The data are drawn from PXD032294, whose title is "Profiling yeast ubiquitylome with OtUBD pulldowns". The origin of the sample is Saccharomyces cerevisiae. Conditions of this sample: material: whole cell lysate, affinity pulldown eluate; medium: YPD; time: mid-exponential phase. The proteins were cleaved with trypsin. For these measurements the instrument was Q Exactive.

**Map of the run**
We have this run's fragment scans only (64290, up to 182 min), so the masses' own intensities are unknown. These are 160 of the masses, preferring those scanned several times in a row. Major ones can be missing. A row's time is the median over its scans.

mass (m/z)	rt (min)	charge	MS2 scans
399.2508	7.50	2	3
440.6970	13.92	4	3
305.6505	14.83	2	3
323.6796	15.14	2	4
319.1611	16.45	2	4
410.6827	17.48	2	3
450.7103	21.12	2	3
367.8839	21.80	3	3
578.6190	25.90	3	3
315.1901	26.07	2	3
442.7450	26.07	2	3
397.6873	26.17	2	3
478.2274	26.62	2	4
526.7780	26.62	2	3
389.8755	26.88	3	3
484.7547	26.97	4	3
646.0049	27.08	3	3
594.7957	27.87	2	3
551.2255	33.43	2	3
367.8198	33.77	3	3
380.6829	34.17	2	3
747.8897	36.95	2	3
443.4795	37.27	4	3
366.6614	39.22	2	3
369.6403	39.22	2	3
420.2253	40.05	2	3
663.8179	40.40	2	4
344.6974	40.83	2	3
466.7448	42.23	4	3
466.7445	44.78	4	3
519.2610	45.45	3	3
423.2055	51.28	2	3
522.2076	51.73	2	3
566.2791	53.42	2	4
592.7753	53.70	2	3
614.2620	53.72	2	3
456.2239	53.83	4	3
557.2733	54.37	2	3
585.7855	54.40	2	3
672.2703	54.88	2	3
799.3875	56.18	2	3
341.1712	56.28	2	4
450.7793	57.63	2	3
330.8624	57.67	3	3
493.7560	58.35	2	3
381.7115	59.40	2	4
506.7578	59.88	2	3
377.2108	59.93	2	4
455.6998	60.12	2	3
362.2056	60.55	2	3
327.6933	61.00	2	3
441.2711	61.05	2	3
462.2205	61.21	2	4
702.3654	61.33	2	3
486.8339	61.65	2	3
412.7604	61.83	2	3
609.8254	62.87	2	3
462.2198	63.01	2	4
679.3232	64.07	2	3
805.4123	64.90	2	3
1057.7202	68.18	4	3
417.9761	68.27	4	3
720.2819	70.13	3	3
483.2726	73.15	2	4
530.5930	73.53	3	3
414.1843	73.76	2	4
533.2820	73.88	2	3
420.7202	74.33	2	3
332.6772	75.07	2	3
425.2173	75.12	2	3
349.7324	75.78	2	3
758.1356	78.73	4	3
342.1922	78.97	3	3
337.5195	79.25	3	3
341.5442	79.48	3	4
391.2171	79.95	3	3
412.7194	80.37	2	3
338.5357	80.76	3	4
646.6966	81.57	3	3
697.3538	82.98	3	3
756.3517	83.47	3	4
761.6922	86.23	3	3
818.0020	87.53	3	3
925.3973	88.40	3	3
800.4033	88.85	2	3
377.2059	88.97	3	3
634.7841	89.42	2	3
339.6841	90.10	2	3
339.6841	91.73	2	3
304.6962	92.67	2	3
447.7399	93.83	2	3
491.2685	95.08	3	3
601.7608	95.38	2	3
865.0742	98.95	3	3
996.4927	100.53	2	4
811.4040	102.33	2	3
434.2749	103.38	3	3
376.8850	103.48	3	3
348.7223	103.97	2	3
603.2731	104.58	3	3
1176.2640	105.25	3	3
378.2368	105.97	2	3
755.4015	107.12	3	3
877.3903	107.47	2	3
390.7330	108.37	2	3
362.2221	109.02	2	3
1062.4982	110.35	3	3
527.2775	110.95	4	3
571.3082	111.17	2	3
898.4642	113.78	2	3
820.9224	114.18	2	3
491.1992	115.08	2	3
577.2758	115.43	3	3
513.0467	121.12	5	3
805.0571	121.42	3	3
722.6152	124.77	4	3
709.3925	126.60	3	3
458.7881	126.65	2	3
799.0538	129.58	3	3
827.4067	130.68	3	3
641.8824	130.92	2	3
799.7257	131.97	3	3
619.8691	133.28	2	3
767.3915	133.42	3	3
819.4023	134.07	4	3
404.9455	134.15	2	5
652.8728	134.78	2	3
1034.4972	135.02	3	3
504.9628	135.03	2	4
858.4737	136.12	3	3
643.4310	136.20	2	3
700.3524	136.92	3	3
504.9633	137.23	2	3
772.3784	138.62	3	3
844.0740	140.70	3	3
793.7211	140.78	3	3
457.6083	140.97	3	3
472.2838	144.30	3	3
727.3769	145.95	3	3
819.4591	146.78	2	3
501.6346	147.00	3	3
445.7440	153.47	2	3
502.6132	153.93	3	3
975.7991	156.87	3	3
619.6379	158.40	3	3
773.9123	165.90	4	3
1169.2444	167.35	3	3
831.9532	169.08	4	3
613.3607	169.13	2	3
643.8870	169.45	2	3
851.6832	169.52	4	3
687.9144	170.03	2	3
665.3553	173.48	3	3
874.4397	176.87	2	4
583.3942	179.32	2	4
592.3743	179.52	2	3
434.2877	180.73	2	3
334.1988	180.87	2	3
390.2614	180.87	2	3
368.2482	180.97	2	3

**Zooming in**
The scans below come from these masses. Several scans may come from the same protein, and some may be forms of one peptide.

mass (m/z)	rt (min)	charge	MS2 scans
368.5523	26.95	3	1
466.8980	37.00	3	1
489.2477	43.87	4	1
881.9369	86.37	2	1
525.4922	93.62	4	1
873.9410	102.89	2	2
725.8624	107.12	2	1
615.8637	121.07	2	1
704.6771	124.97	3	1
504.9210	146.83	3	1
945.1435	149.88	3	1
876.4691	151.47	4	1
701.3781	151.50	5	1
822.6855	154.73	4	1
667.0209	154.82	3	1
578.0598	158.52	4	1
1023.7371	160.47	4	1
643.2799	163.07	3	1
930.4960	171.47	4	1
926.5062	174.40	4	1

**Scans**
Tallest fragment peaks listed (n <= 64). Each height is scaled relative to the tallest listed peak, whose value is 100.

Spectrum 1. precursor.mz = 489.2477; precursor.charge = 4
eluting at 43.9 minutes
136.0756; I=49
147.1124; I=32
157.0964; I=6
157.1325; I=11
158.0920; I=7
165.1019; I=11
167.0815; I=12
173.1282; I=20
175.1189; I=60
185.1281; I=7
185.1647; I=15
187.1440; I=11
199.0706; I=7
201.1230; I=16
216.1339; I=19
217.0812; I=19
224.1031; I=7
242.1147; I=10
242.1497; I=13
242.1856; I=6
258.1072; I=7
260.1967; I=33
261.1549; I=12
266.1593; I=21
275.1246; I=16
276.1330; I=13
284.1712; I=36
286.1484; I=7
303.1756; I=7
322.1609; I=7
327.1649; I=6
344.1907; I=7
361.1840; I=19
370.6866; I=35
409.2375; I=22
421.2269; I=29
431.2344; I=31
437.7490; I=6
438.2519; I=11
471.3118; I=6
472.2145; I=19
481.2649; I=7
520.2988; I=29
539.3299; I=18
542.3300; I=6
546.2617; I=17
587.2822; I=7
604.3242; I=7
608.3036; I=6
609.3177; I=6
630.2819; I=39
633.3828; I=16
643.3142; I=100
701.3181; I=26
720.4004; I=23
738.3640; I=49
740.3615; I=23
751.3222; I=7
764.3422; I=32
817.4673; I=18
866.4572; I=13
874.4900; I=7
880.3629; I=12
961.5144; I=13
Ion assignments: 147.1124 (y1 +K), 284.1712 (y2 +H), 421.2269 (y3 +H), 520.2988 (y4 +V), 633.3828 (y5 +I), 817.4673 (y7 +PS), 409.2375 (y7²⁺), 874.4900 (y8 +G), 437.7490 (y8²⁺), 961.5144 (y9 +S), 481.2649 (y9²⁺), 201.1230 (b2 +IS), 266.1593 (y2-H2O), 173.1282 (a2), 224.1031 (internal-SGP-H2O), 242.1147 (internal-SGP), 344.1907 (internal-SKQ), 136.0756 (immonium Y)
First choice: ISKQEYDESGPSIVHHK
Match confidence: near certain
Protein: Actin (ACT1, P60010)

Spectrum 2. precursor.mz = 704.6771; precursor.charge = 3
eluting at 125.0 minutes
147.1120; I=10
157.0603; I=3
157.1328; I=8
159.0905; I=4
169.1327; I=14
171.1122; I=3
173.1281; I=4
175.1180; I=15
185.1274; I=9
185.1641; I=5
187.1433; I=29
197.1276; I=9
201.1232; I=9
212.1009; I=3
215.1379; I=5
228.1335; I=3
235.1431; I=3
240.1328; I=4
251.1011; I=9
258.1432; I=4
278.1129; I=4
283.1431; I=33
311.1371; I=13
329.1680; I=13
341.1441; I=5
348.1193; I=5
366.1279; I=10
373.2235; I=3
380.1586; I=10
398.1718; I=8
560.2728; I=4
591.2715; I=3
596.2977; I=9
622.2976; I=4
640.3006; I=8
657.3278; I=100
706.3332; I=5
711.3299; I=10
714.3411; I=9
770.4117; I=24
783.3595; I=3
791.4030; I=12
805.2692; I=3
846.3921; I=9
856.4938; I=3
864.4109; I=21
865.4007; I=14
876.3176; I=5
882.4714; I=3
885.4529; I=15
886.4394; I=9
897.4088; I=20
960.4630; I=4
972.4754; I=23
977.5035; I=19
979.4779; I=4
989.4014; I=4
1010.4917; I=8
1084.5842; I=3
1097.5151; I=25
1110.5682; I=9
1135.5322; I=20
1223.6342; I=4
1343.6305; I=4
Ion assignments: 175.1180 (y1 +R), 560.2728 (y4 +QQE), 657.3278 (y5 +P), 329.1680 (y5²⁺), 770.4117 (y6 +L), 885.4529 (y7 +D), 972.4754 (y8 +S), 1135.5322 (y9 +Y), 706.3332 (b6), 864.4109 (b8 +SA), 977.5035 (b9 +I), 640.3006 (y5-NH3), 341.1441 (b3-H2O), 846.3921 (b8-H2O), 960.4630 (b9-NH3), 157.1328 (internal-AI-CO), 173.1281 (internal-TV-CO), 185.1274 (internal-AI), 201.1232 (internal-TV), 240.1328 (internal-VSA-H2O), 251.1011 (internal-YS), 258.1432 (internal-VSA), 348.1193 (internal-YSD-H2O), 366.1279 (internal-YSD)
First choice: N(deam)DKFTVSAIYSDLPQQER
Match confidence: very likely
Protein: ATP-dependent RNA helicase eIF4A (TIF1, P10081)

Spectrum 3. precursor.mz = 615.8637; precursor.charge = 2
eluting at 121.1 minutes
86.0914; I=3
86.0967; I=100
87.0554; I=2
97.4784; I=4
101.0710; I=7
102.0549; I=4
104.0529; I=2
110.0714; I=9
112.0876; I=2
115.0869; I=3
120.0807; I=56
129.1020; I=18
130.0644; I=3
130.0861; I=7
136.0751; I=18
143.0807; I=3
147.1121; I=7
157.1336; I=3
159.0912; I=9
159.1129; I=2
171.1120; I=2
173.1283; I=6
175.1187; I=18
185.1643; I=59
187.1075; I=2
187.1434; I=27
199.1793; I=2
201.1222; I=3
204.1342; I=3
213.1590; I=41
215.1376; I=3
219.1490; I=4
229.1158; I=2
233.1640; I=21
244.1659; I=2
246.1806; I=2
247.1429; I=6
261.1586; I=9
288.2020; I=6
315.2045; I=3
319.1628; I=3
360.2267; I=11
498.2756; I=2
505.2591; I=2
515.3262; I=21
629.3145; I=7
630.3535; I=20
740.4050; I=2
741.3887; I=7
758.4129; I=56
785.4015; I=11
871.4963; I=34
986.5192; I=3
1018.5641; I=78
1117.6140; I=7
Ion assignments: 175.1187 (y1 +R), 288.2020 (y2 +I), 515.3262 (y4 +NI), 630.3535 (y5 +D), 758.4129 (y6 +Q), 871.4963 (y7 +I), 1018.5641 (y8 +F), 213.1590 (b2 +IV), 360.2267 (b3 +F), 740.4050 (y6-H2O), 741.3887 (y6-NH3), 185.1643 (a2), 219.1490 (internal-VF-CO), 233.1640 (internal-FI-CO), 247.1429 (internal-VF), 261.1586 (internal-FI), 86.0967 (immonium L/I), 87.0554 (immonium N), 101.0710 (immonium Q), 112.0876 (immonium R-NH3), 120.0807 (immonium F)
First choice: IVFIQDNIIR
Match confidence: near certain
Protein: Nucleoporin NUP82 (NUP82, P40368)

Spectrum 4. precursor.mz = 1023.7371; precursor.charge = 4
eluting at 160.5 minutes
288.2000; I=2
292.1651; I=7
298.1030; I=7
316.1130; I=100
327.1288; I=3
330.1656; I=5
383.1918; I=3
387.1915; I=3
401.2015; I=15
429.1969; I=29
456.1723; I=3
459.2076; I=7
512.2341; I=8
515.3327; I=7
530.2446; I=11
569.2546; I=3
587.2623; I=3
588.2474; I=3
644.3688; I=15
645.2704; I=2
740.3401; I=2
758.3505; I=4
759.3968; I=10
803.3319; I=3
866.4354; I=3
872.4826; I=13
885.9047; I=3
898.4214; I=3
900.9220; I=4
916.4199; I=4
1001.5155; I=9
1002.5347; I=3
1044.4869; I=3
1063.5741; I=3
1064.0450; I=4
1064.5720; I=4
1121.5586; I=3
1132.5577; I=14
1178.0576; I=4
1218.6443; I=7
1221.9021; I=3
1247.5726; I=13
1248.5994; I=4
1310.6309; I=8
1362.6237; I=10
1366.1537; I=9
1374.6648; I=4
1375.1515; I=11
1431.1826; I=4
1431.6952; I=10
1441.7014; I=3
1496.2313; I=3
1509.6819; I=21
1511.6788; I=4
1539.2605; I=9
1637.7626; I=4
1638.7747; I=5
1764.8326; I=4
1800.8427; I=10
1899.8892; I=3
Ion assignments: 288.2000 (y2 +LR), 515.3327 (y4 +NL), 644.3688 (y5 +E), 759.3968 (y6 +D), 872.4826 (y7 +L), 1001.5155 (y8 +E), 1132.5577 (y9 +M), 1247.5726 (y10 +D), 1362.6237 (y11 +D), 1509.6819 (y12 +F), 1637.7626 (y13 +K), 1800.8427 (y14 +Y), 900.9220 (y14²⁺), 1899.8892 (y15 +V), 1064.0450 (y17²⁺ +KV), 1121.5586 (y18²⁺ +D), 1310.6309 (y21²⁺ +TNY), 1374.6648 (y22²⁺ +Q), 1431.1826 (y23²⁺ +I), 1221.9021 (y30³⁺), 316.1130 (b3 +(ac)-SEG), 429.1969 (b4 +I), 530.2446 (b5 +T), 645.2704 (b6 +D), 758.3505 (b7 +I), 1366.1537 (y22-NH3²⁺), 298.1030 (b3-H2O), 512.2341 (b5-H2O), 740.3401 (b7-H2O), 401.2015 (a4), 292.1651 (internal-YK), 330.1656 (internal-ITD), 459.2076 (internal-TDIE), 1431.6952 (y23²⁺ 13C), 1638.7747 (y13 13C)
First choice: (ac)-SEGITDIEESQIQTNYDKVVYKFDDMELDENLLR
Match confidence: near certain
Protein: ATP-dependent RNA helicase eIF4A (TIF1, P10081)

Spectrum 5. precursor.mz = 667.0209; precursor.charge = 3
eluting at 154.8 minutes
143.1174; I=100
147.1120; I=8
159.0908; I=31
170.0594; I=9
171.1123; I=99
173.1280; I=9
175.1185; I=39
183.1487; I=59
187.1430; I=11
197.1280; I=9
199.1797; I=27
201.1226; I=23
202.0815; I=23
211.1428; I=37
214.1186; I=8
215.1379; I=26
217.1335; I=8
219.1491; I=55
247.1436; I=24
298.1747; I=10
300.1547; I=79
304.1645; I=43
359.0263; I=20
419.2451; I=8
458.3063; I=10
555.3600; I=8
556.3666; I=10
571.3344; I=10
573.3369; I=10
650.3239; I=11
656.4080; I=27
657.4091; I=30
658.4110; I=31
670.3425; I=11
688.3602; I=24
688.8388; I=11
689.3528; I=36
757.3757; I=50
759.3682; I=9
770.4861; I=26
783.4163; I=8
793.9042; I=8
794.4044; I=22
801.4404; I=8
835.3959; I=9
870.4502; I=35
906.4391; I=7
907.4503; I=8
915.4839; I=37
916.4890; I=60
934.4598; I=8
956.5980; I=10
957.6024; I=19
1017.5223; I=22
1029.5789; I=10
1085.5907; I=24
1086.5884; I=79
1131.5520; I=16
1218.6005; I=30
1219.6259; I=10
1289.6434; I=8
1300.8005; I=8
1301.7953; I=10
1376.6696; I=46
Ion assignments: 175.1185 (y1 +R), 419.2451 (y3 +IM), 670.3425 (y5 +NH), 757.3757 (y6 +S), 1017.5223 (y8 +FI), 1218.6005 (y10 +SN), 1289.6434 (y11 +A), 1376.6696 (y12 +S), 688.8388 (y12²⁺), 793.9042 (y14²⁺ +PI), 171.1123 (b2 +GL), 300.1547 (b3 +E), 143.1174 (a2), 298.1747 (internal-PIS)
First choice: GLELPISASNFISNHIMR
Match confidence: near certain
Protein: Translation machinery-associated protein 64 (TMA64, Q04600)

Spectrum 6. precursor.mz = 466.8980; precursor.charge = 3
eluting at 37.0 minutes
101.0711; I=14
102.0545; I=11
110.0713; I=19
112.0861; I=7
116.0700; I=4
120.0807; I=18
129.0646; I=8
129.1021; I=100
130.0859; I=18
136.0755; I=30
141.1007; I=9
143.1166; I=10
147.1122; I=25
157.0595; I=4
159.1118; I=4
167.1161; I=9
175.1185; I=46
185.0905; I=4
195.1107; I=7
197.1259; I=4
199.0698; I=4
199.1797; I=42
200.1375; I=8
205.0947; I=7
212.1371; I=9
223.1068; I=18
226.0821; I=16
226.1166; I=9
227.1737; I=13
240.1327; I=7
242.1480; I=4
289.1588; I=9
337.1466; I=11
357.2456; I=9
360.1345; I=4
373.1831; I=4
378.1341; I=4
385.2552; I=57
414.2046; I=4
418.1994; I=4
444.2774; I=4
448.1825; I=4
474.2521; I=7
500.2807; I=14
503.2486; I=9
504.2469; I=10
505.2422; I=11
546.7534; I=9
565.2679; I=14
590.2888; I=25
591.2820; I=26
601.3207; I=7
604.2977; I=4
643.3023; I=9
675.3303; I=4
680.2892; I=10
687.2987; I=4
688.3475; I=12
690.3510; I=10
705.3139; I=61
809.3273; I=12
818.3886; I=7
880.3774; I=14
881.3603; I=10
Ion assignments: 175.1185 (y1 +R), 418.1994 (y3 +QD), 565.2679 (y4 +F), 680.2892 (y5 +D), 809.3273 (y6 +E), 880.3774 (y7 +A), 373.1831 (b3-NH3), 101.0711 (immonium Q), 102.0545 (immonium E), 112.0861 (immonium R-NH3), 120.0807 (immonium F)
First choice: KFNKAEDFQDR picked at isotope +1
Match confidence: very likely
Protein: Glycogen phosphorylase (GPH1, P06738)

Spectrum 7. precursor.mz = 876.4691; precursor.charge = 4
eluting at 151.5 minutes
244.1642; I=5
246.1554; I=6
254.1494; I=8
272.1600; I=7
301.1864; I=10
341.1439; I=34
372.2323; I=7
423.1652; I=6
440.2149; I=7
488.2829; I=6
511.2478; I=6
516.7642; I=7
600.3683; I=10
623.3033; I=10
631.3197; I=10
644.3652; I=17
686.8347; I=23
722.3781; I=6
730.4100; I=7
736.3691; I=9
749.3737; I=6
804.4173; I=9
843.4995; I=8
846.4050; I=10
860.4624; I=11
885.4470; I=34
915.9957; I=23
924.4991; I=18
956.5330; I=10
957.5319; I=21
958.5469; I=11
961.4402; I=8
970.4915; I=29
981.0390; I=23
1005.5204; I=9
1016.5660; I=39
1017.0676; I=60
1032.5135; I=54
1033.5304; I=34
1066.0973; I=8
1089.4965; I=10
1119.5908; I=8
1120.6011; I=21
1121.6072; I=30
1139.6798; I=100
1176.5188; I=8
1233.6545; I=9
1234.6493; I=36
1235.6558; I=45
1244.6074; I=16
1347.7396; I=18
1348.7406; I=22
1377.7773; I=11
Ion assignments: 644.3652 (y5), 1139.6798 (y10), 1377.7773 (y12 +TH), 860.4624 (y15²⁺ +LND), 924.4991 (y16²⁺ +Q), 981.0390 (y17²⁺ +I), 1016.5660 (y18²⁺ +A), 1066.0973 (y19²⁺ +V), 372.2323 (b3 +SKR), 885.4470 (b7), 1032.5135 (b8 +F), 516.7642 (b8²⁺), 1244.6074 (b10 +PD), 686.8347 (b11²⁺ +Q), 736.3691 (b12²⁺ +V), 915.9957 (y16-NH3²⁺), 1121.6072 (y20-NH3²⁺), 341.1439 (internal-PDQ), 440.2149 (internal-PDQV), 511.2478 (internal-PDQVA), 1017.0676 (y18²⁺ 13C)
First choice: SKRPWTEFPDQVAIQLNDTHPTLAIVELQR
Match confidence: very likely
Protein: Glycogen phosphorylase (GPH1, P06738)
Probably co-isolated: LASMLNYNLESLVGPK/2 at m/z 874.97, with 244.1642 (y2), 272.1600 (b3), 301.1864 (y3), 600.3683 (y6), 956.5330 (y9)

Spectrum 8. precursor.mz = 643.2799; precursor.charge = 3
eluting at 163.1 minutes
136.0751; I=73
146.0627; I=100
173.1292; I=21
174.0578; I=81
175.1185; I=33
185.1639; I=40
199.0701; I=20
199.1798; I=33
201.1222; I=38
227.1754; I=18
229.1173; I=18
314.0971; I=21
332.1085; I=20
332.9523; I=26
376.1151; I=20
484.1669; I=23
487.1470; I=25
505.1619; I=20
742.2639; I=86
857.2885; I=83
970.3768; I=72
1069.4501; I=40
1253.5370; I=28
Ion assignments: 484.1669 (y4), 742.2639 (y7 +NGS), 857.2885 (y8 +D), 970.3768 (y9 +I), 1069.4501 (y10 +V), 174.0578 (b1 +(ac)-M), 376.1151 (b3 +DS), 505.1619 (b4 +E), 487.1470 (b4-H2O), 146.0627 (a1), 201.1222 (internal-EV-CO), 229.1173 (internal-EV), 314.0971 (internal-DSE-H2O), 332.1085 (internal-DSE)
First choice: (ac)-MDSEVAALVIDNGSGMC(mmts)K
Match confidence: very likely
Protein: Actin (ACT1, P60010)

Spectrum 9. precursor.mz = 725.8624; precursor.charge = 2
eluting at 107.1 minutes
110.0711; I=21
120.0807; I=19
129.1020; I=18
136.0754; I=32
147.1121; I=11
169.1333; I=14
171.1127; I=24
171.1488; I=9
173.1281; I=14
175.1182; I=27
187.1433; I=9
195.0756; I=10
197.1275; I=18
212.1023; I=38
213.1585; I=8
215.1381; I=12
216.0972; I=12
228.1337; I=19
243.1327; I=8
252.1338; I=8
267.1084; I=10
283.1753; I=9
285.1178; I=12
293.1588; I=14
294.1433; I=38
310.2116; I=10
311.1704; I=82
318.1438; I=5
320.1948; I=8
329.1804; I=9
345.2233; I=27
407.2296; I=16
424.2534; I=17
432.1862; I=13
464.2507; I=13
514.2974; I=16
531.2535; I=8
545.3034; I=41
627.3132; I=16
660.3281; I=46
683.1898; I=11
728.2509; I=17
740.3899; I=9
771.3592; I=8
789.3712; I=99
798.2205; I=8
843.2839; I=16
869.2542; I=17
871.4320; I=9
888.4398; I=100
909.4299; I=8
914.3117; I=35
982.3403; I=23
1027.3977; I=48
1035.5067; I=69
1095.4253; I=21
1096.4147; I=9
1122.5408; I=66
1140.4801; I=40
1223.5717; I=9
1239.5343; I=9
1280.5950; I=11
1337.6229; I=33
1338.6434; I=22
Ion assignments: 175.1182 (y1 +R), 345.2233 (y3 +GL), 545.3034 (y5 +AE), 660.3281 (y6 +D), 789.3712 (y7 +E), 888.4398 (y8 +V), 1035.5067 (y9 +F), 1122.5408 (y10 +S), 1337.6229 (y13 +GGT), 171.1127 (b2 +IG), 228.1337 (b3 +G), 329.1804 (b4 +T), 771.3592 (y7-H2O), 311.1704 (b4-H2O), 216.0972 (internal-GGT), 120.0807 (immonium F)
First choice: IGGTSFVEDAEGLR
Match confidence: near certain
Protein: ATP-dependent RNA helicase eIF4A (TIF1, P10081)

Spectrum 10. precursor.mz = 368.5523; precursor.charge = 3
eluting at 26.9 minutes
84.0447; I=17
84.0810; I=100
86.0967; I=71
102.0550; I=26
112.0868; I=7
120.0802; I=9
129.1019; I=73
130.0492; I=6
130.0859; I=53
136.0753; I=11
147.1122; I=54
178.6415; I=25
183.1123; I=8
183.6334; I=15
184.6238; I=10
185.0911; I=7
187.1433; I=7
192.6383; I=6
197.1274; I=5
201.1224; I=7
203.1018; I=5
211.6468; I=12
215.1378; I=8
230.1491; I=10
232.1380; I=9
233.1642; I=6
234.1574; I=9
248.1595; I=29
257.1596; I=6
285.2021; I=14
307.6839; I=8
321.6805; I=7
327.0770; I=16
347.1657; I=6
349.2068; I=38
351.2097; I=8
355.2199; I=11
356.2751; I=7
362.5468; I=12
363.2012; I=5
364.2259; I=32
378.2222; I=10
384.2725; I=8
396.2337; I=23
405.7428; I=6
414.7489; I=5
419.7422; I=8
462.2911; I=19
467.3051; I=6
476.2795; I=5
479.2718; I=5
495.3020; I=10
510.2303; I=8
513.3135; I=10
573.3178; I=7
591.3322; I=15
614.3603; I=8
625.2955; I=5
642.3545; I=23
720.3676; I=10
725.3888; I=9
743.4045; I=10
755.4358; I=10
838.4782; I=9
Ion assignments: 147.1122 (y1 +K), 248.1595 (y2 +T), 349.2068 (y3 +T), 462.2911 (y4 +L), 591.3322 (y5 +E), 720.3676 (y6 +E), 285.2021 (b2 +RK), 384.2725 (b3 +V), 192.6383 (b3²⁺), 513.3135 (b4 +E), 257.1596 (b4²⁺), 642.3545 (b5 +E), 321.6805 (b5²⁺), 755.4358 (b6 +L), 378.2222 (b6²⁺), 479.2718 (b8²⁺ +TT), 129.1019 (y1-H2O), 130.0859 (y1-NH3), 230.1491 (y2-H2O), 573.3178 (y5-H2O), 183.6334 (b3-H2O²⁺), 495.3020 (b4-H2O), 838.4782 (b7-H2O), 419.7422 (b7-H2O²⁺), 356.2751 (a3), 614.3603 (a5), 362.5468 (parent-H2O³⁺), 185.0911 (internal-TT-H2O), 187.1433 (internal-LT-CO), 197.1274 (internal-LT-H2O), 203.1018 (internal-TT), 215.1378 (internal-LT), 84.0447 (immonium E-H2O), 84.0810 (immonium K-NH3), 86.0967 (immonium L/I), 102.0550 (immonium E), 112.0868 (immonium R-NH3)
First choice: RKVEELTTK
Match confidence: near certain
Protein: ATP-dependent RNA helicase eIF4A (TIF1, P10081)

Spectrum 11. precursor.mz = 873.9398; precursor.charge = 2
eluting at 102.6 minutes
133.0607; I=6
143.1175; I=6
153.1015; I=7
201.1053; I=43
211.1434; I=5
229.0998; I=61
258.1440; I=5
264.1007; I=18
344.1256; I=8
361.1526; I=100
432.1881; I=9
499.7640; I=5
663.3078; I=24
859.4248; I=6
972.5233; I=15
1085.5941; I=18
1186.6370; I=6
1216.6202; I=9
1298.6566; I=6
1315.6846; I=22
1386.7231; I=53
Ion assignments: 133.0607 (y1 +N), 264.1007 (y2 +M), 361.1526 (y3 +P), 432.1881 (y4 +A), 663.3078 (b6), 859.4248 (b8 +PV), 1085.5941 (b10 +LL), 1186.6370 (b11 +T), 1315.6846 (b12 +E), 1386.7231 (b13 +A), 344.1256 (y3-NH3), 153.1015 (b2-H2O), 143.1175 (a2), 201.1053 (internal-PM-CO), 229.0998 (internal-PM)
First choice: VAPEEHPVLLTEAPMN
Match confidence: near certain
Protein: Actin (ACT1, P60010)

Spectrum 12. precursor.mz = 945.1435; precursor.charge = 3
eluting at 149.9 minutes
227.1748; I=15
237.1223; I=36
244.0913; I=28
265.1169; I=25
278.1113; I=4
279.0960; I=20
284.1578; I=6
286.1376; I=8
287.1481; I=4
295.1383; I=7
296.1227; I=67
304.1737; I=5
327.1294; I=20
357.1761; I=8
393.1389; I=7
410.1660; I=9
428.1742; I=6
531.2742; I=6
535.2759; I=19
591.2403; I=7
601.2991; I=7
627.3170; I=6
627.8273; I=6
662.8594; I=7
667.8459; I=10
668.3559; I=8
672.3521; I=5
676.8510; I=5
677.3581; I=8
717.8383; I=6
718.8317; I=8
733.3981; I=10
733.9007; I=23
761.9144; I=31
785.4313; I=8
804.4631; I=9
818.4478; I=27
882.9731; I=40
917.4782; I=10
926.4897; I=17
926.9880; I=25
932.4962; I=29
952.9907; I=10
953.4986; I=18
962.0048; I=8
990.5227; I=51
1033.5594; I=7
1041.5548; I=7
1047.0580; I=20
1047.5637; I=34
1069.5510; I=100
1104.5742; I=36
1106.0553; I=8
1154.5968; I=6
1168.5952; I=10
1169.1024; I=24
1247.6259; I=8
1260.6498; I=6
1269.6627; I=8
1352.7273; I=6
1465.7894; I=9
Ion assignments: 296.1227 (y2 +YN), 304.1737 (b2 +FR), 601.2991 (b5 +APE), 672.3521 (b6 +A), 785.4313 (b7 +L), 932.4962 (b8 +F), 1069.5510 (b9 +H), 535.2759 (b9²⁺), 627.3170 (b11²⁺ +PS), 1352.7273 (b12 +V), 676.8510 (b12²⁺), 1465.7894 (b13 +L), 733.3981 (b13²⁺), 761.9144 (b14²⁺ +G), 818.4478 (b15²⁺ +L), 882.9731 (b16²⁺ +E), 926.4897 (b17²⁺ +S), 962.0048 (b18²⁺ +A), 990.5227 (b19²⁺ +G), 1047.0580 (b20²⁺ +I), 1104.5742 (b21²⁺ +D), 1168.5952 (b22²⁺ +Q), 1269.6627 (b24²⁺ +TT), 278.1113 (y2-H2O), 279.0960 (y2-NH3), 287.1481 (b2-NH3), 667.8459 (b12-H2O²⁺), 668.3559 (b12-NH3²⁺), 917.4782 (b17-H2O²⁺), 952.9907 (b18-H2O²⁺), 953.4986 (b18-NH3²⁺), 1260.6498 (b24-H2O²⁺), 1041.5548 (a9), 237.1223 (internal-TY-CO), 244.0913 (internal-DQ), 265.1169 (internal-TY), 284.1578 (internal-PSV), 286.1376 (internal-GID), 357.1761 (internal-IDQ), 677.3581 (b12²⁺ 13C), 926.9880 (b17²⁺ 13C), 1047.5637 (b20²⁺ 13C), 1169.1024 (b22²⁺ 13C)
First choice: FRAPEALFHPSVLGLESAGIDQTTYN
Match confidence: near certain
Protein: Actin (ACT1, P60010)

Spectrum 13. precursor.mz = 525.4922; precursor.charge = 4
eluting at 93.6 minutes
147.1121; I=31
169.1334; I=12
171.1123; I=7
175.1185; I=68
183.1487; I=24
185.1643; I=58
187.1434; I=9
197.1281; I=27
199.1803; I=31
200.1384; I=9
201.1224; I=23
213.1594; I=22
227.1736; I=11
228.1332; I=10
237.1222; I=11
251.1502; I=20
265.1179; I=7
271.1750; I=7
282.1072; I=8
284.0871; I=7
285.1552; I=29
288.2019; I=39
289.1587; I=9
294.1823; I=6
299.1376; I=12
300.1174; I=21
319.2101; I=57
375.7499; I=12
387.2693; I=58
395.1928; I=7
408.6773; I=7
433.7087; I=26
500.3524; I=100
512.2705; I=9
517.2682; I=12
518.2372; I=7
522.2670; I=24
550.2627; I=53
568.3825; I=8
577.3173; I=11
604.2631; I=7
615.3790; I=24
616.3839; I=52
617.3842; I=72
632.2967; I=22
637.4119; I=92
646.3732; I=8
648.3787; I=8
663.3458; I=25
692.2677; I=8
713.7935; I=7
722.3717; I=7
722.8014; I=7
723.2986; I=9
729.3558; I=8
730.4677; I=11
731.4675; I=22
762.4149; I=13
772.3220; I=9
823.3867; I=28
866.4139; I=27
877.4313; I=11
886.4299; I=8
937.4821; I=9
Ion assignments: none
First choice: not identified

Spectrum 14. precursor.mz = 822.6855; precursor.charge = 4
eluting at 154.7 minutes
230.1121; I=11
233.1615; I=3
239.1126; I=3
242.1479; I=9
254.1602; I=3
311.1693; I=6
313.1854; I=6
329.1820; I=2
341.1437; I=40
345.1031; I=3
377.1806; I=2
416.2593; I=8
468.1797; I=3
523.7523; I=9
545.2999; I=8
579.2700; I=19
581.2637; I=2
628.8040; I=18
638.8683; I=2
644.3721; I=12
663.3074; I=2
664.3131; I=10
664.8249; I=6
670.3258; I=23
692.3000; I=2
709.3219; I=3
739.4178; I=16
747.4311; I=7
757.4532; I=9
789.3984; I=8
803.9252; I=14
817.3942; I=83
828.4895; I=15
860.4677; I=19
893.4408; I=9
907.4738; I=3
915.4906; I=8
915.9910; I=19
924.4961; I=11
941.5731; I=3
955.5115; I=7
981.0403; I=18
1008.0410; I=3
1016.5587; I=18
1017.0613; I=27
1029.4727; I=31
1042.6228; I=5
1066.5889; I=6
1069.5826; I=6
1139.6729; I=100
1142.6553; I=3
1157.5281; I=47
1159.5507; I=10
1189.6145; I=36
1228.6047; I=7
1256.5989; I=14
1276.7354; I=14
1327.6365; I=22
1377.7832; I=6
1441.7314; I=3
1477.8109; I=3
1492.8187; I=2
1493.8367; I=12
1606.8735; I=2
Against scan 7, the neutral mass is about 215.13 Da lighter. Recurring here: that scan's y5, y10, y12, y15²⁺, y16²⁺, y17²⁺ and y18²⁺. Shifted by that mass, divided by the ion's charge: scan 7's b7 to 670.3258 (b5 here), b8 to 817.3942 (b6 here), b10 to 1029.4727 (b8 here), b11²⁺ to 579.2700 (b9²⁺ here), b12²⁺ to 628.8040 (b10²⁺ here).
Ion assignments: 416.2593 (y3 +LQR), 545.2999 (y4 +E), 644.3721 (y5 +V), 757.4532 (y6 +I), 828.4895 (y7 +A), 941.5731 (y8 +L), 1042.6228 (y9 +T), 1139.6729 (y10 +P), 1276.7354 (y11 +H), 638.8683 (y11²⁺), 1377.7832 (y12 +T), 803.9252 (y14²⁺ +ND), 860.4677 (y15²⁺ +L), 924.4961 (y16²⁺ +Q), 981.0403 (y17²⁺ +I), 1016.5587 (y18²⁺ +A), 254.1602 (b2 +RP), 670.3258 (b5 +WTE), 817.3942 (b6 +F), 1029.4727 (b8 +PD), 1157.5281 (b9 +Q), 579.2700 (b9²⁺), 1256.5989 (b10 +V), 628.8040 (b10²⁺), 1327.6365 (b11 +A), 915.4906 (y16-H2O²⁺), 915.9910 (y16-NH3²⁺), 1008.0410 (y18-NH3²⁺), 789.3984 (a6), 1228.6047 (a10), 239.1126 (internal-TH), 242.1479 (internal-IQ), 313.1854 (internal-AIQ), 341.1437 (internal-PDQ), 468.1797 (internal-NDTH), 1017.0613 (y18²⁺ 13C)
First choice: RPWTEFPDQVAIQLNDTHPTLAIVELQR
Match confidence: near certain
Protein: Glycogen phosphorylase (GPH1, P06738)

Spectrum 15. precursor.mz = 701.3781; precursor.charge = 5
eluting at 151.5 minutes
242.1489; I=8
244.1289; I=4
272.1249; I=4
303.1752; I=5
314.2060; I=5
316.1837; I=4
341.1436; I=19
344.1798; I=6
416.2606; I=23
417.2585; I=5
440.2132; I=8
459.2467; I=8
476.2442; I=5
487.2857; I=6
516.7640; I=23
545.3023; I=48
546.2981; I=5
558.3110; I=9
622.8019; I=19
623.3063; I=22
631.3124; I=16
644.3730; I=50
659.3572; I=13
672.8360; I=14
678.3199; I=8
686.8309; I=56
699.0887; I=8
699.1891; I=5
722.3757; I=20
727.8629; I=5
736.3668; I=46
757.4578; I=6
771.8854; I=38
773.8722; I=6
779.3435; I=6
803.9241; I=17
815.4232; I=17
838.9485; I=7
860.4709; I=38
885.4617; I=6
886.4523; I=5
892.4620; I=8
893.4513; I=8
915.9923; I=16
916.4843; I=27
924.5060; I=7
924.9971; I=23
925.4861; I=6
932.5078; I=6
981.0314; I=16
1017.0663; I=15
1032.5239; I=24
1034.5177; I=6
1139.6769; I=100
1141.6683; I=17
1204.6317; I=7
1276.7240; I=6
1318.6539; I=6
The same neutral mass as scan 7, at another charge and at about the same time. Shared peaks include scan 7's b8²⁺, b11²⁺, b12²⁺, y5, y10, y15²⁺, y16²⁺ and y17²⁺.
Ion assignments: 303.1752 (y2 +QR), 416.2606 (y3 +L), 545.3023 (y4 +E), 644.3730 (y5 +V), 757.4578 (y6 +I), 1139.6769 (y10), 1276.7240 (y11 +H), 803.9241 (y14²⁺ +NDT), 860.4709 (y15²⁺ +L), 924.5060 (y16²⁺ +Q), 981.0314 (y17²⁺ +I), 916.4843 (y24³⁺), 885.4617 (b7), 1032.5239 (b8 +F), 516.7640 (b8²⁺), 622.8019 (b10²⁺ +PD), 686.8309 (b11²⁺ +Q), 736.3668 (b12²⁺ +V), 771.8854 (b13²⁺ +A), 892.4620 (b15²⁺ +IQ), 915.9923 (y16-NH3²⁺), 678.3199 (b11-NH3²⁺), 727.8629 (b12-NH3²⁺), 242.1489 (internal-IQ), 341.1436 (internal-PDQ), 440.2132 (internal-PDQV), 623.3063 (b10²⁺ 13C)
First choice: SKRPWTEFPDQVAIQLNDTHPTLAIVELQR
Match confidence: near certain
Protein: Glycogen phosphorylase (GPH1, P06738)

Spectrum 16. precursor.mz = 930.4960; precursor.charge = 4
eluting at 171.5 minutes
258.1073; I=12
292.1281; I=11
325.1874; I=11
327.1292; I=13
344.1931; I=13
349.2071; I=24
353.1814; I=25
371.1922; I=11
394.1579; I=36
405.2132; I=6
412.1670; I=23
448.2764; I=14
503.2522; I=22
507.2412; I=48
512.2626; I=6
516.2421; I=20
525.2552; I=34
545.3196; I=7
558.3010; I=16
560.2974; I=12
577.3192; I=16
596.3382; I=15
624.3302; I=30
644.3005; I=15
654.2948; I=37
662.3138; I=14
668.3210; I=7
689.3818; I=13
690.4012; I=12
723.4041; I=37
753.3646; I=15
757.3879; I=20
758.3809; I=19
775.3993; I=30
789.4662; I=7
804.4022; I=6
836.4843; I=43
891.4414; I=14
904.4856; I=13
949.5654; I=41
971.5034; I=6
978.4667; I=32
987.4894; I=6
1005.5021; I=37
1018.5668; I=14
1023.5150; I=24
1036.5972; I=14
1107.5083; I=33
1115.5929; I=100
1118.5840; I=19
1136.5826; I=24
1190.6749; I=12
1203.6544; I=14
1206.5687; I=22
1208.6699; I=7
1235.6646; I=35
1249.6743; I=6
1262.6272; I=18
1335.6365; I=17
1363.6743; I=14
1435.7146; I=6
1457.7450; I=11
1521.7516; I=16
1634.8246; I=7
Ion assignments: 349.2071 (y3 +TTK), 448.2764 (y4 +V), 577.3192 (y5 +E), 690.4012 (y6 +L), 789.4662 (y7 +V), 904.4856 (y8 +D), 1115.5929 (y10 +PN), 558.3010 (y10²⁺), 1262.6272 (y11 +M(ox)), 1363.6743 (y12 +T), 1521.7516 (y14 +SA), 1634.8246 (y15 +L), 1235.6646 (y23²⁺), 258.1073 (b2 +EQ), 371.1922 (b3 +I), 662.3138 (b5 +YQ), 775.3993 (b6 +I), 1023.5150 (b8 +FT), 1136.5826 (b9 +L), 1249.6743 (b10 +L), 560.2974 (y5-NH3), 1457.7450 (y14-CH4SO), 1203.6544 (y23-CH4SO²⁺), 353.1814 (b3-H2O), 516.2421 (b4-H2O), 644.3005 (b5-H2O), 757.3879 (b6-H2O), 758.3809 (b6-NH3), 1005.5021 (b8-H2O), 1118.5840 (b9-H2O), 292.1281 (internal-YQ), 327.1292 (internal-PND), 405.2132 (internal-QIY), 624.3302 (internal-PPTTQV), 668.3210 (internal-PNDVLE)
First choice: EQIYQIFTLLPPTTQVVLLSATM(ox)PNDVLEVTTK
Match confidence: very likely
Protein: ATP-dependent RNA helicase eIF4A (TIF1, P10081)

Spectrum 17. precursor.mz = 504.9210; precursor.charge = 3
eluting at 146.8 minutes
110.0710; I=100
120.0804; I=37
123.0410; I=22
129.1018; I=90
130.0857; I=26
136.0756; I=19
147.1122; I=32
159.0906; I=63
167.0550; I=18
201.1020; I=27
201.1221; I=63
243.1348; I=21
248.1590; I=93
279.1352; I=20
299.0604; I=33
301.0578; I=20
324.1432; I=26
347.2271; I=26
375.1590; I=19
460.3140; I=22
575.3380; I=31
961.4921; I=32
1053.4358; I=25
Ion assignments: 147.1122 (y1 +K), 248.1590 (y2 +T), 347.2271 (y3 +V), 460.3140 (y4 +I), 575.3380 (y5 +D), 961.4921 (y8 +EAW), 1053.4358 (b8), 129.1018 (y1-H2O), 130.0857 (y1-NH3), 201.1221 (a2), 324.1432 (internal-WH), 110.0710 (immonium H), 159.0906 (immonium W)
First choice: LDWHEAWDIVTK
Match confidence: near certain
Protein: Glycogen phosphorylase (GPH1, P06738)

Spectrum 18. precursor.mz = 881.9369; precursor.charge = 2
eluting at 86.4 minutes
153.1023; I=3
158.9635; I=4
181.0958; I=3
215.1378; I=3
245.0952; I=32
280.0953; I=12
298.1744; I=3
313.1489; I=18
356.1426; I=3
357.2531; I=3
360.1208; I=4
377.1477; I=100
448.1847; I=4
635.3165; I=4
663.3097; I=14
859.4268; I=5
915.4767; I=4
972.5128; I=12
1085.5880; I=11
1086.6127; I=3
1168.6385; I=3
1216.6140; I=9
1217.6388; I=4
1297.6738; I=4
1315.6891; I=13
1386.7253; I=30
Against scan 11, this peptide measures about 15.99 Da heavier. The peaks in common include that scan's b6, b8, b10, b12 and b13. Moved by the same mass: scan 11's y2 to 280.0953, y3 to 377.1477, y4 to 448.1847.
Ion assignments: 280.0953 (y2 +M(ox)N), 377.1477 (y3 +P), 448.1847 (y4 +A), 663.3097 (b6), 859.4268 (b8 +PV), 972.5128 (b9 +L), 1085.5880 (b10 +L), 1315.6891 (b12 +TE), 1386.7253 (b13 +A), 313.1489 (y3-CH4SO), 360.1208 (y3-NH3), 153.1023 (b2-H2O), 1168.6385 (b11-H2O), 1297.6738 (b12-H2O), 635.3165 (a6), 215.1378 (internal-LT), 245.0952 (internal-PM(ox)), 356.1426 (internal-PEE)
First choice: VAPEEHPVLLTEAPM(ox)N
Match confidence: very likely
Protein: Actin (ACT1, P60010)

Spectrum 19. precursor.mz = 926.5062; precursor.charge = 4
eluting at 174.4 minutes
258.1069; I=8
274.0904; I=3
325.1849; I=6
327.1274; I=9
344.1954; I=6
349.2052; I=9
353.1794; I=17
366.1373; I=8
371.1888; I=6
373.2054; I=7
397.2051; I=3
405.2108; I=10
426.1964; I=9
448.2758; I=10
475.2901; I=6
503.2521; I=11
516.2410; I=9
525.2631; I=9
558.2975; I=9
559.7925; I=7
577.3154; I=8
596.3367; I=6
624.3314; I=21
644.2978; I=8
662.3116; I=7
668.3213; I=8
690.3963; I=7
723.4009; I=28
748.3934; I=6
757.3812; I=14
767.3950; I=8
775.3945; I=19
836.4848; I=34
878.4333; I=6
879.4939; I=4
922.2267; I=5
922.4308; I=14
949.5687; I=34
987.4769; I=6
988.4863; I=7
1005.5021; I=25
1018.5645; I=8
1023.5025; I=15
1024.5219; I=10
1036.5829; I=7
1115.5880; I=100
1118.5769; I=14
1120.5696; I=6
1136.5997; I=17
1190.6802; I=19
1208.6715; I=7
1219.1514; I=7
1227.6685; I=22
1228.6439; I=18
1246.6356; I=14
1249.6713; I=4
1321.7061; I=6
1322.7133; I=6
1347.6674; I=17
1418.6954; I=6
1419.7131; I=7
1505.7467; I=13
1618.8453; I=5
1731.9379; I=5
Relative to scan 16, this peptide measures about 15.96 Da lighter. Shared peaks include that scan's b9, b10, y3, y4, y5, y6, y10 and y10²⁺. Shifted by that mass, divided by the ion's charge: that scan's y15 to 1618.8453, y23²⁺ to 1227.6685.
Ion assignments: 349.2052 (y3 +TTK), 448.2758 (y4 +V), 577.3154 (y5 +E), 690.3963 (y6 +L), 1115.5880 (y10), 558.2975 (y10²⁺), 1246.6356 (y11 +M), 1347.6674 (y12 +T), 1418.6954 (y13 +A), 1505.7467 (y14 +S), 1618.8453 (y15 +L), 1731.9379 (y16 +L), 1227.6685 (y23²⁺), 258.1069 (b2 +EQ), 371.1888 (b3 +I), 662.3116 (b5 +YQ), 775.3945 (b6 +I), 1023.5025 (b8 +FT), 1136.5997 (b9 +L), 1249.6713 (b10 +L), 1228.6439 (y11-H2O), 1219.1514 (y23-NH3²⁺), 353.1794 (b3-H2O), 516.2410 (b4-H2O), 644.2978 (b5-H2O), 757.3812 (b6-H2O), 1005.5021 (b8-H2O), 1118.5769 (b9-H2O), 922.2267 (parent-NH3⁴⁺), 327.1274 (internal-PND), 373.2054 (internal-LSAT), 397.2051 (internal-PPTT), 405.2108 (internal-QIY), 426.1964 (internal-PNDV), 475.2901 (internal-IFTL), 525.2631 (internal-PPTTQ), 624.3314 (internal-PPTTQV), 668.3213 (internal-PNDVLE)
First choice: EQIYQIFTLLPPTTQVVLLSATMPNDVLEVTTK
Match confidence: near certain
Protein: ATP-dependent RNA helicase eIF4A (TIF1, P10081)

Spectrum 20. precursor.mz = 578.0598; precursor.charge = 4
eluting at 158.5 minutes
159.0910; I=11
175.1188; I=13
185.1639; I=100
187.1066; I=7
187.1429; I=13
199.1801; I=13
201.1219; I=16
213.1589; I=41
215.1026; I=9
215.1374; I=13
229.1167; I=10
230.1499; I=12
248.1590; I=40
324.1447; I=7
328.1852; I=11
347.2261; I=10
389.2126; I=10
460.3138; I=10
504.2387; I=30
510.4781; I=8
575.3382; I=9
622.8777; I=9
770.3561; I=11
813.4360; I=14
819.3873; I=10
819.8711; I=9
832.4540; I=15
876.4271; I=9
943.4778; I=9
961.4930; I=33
Compared with scan 17, this peptide measures about 796.47 Da heavier. The peaks in common include scan 17's y2, y3, y4, y5 and y8.
Ion assignments: 248.1590 (y2 +TK), 347.2261 (y3 +V), 460.3138 (y4 +I), 575.3382 (y5 +D), 832.4540 (y7 +AW), 961.4930 (y8 +E), 213.1589 (b2 +VL), 230.1499 (y2-H2O), 943.4778 (y8-H2O), 876.4271 (y14-H2O²⁺), 185.1639 (a2), 187.1066 (internal-VD-CO), 201.1219 (internal-VT), 215.1026 (internal-VD), 229.1167 (internal-DL), 324.1447 (internal-WH), 328.1852 (internal-LVD), 159.0910 (immonium W)
First choice: VLVDLEKLDWHEAWDIVTK
Match confidence: very likely
Protein: Glycogen phosphorylase (GPH1, P06738)

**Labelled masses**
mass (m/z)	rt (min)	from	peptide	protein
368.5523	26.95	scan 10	RKVEELTTK	TIF1
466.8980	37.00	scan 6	KFNKAEDFQDR picked at isotope +1	GPH1
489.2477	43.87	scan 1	ISKQEYDESGPSIVHHK	ACT1
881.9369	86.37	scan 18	VAPEEHPVLLTEAPM(ox)N	ACT1
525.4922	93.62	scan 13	unknown	-
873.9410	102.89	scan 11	VAPEEHPVLLTEAPMN	ACT1
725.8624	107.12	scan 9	IGGTSFVEDAEGLR	TIF1
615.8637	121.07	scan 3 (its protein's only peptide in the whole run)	IVFIQDNIIR	NUP82 (rests on one peptide)
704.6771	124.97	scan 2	N(deam)DKFTVSAIYSDLPQQER	TIF1
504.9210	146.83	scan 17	LDWHEAWDIVTK	GPH1
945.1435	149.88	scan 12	FRAPEALFHPSVLGLESAGIDQTTYN	ACT1
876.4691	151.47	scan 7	SKRPWTEFPDQVAIQLNDTHPTLAIVELQR	GPH1
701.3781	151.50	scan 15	SKRPWTEFPDQVAIQLNDTHPTLAIVELQR	GPH1
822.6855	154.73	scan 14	RPWTEFPDQVAIQLNDTHPTLAIVELQR	GPH1
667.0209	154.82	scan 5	GLELPISASNFISNHIMR	TMA64
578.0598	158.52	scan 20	VLVDLEKLDWHEAWDIVTK	GPH1
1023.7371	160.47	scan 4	(ac)-SEGITDIEESQIQTNYDKVVYKFDDMELDENLLR	TIF1
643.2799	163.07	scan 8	(ac)-MDSEVAALVIDNGSGMC(mmts)K	ACT1
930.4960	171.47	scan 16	EQIYQIFTLLPPTTQVVLLSATM(ox)PNDVLEVTTK	TIF1
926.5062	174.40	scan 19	EQIYQIFTLLPPTTQVVLLSATMPNDVLEVTTK	TIF1

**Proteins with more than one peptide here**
- Scans 1, 8, 11, 12 and 18: 4 peptides of Actin (ACT1, P60010). These scans cover residues 1-18, 96-111, 255-280 and 357-373 of its 375 residues.
- Scans 2, 4, 9, 10, 16 and 19: 5 peptides of ATP-dependent RNA helicase eIF4A (TIF1, P10081). These scans cover residues 2-35, 125-138, 182-214, 271-279 and 282-299 of its 395 residues.
- Scans 6, 7, 14, 15, 17 and 20: 5 peptides of Glycogen phosphorylase (GPH1, P06738). These scans cover residues 60-70 and 373-421 of its 902 residues.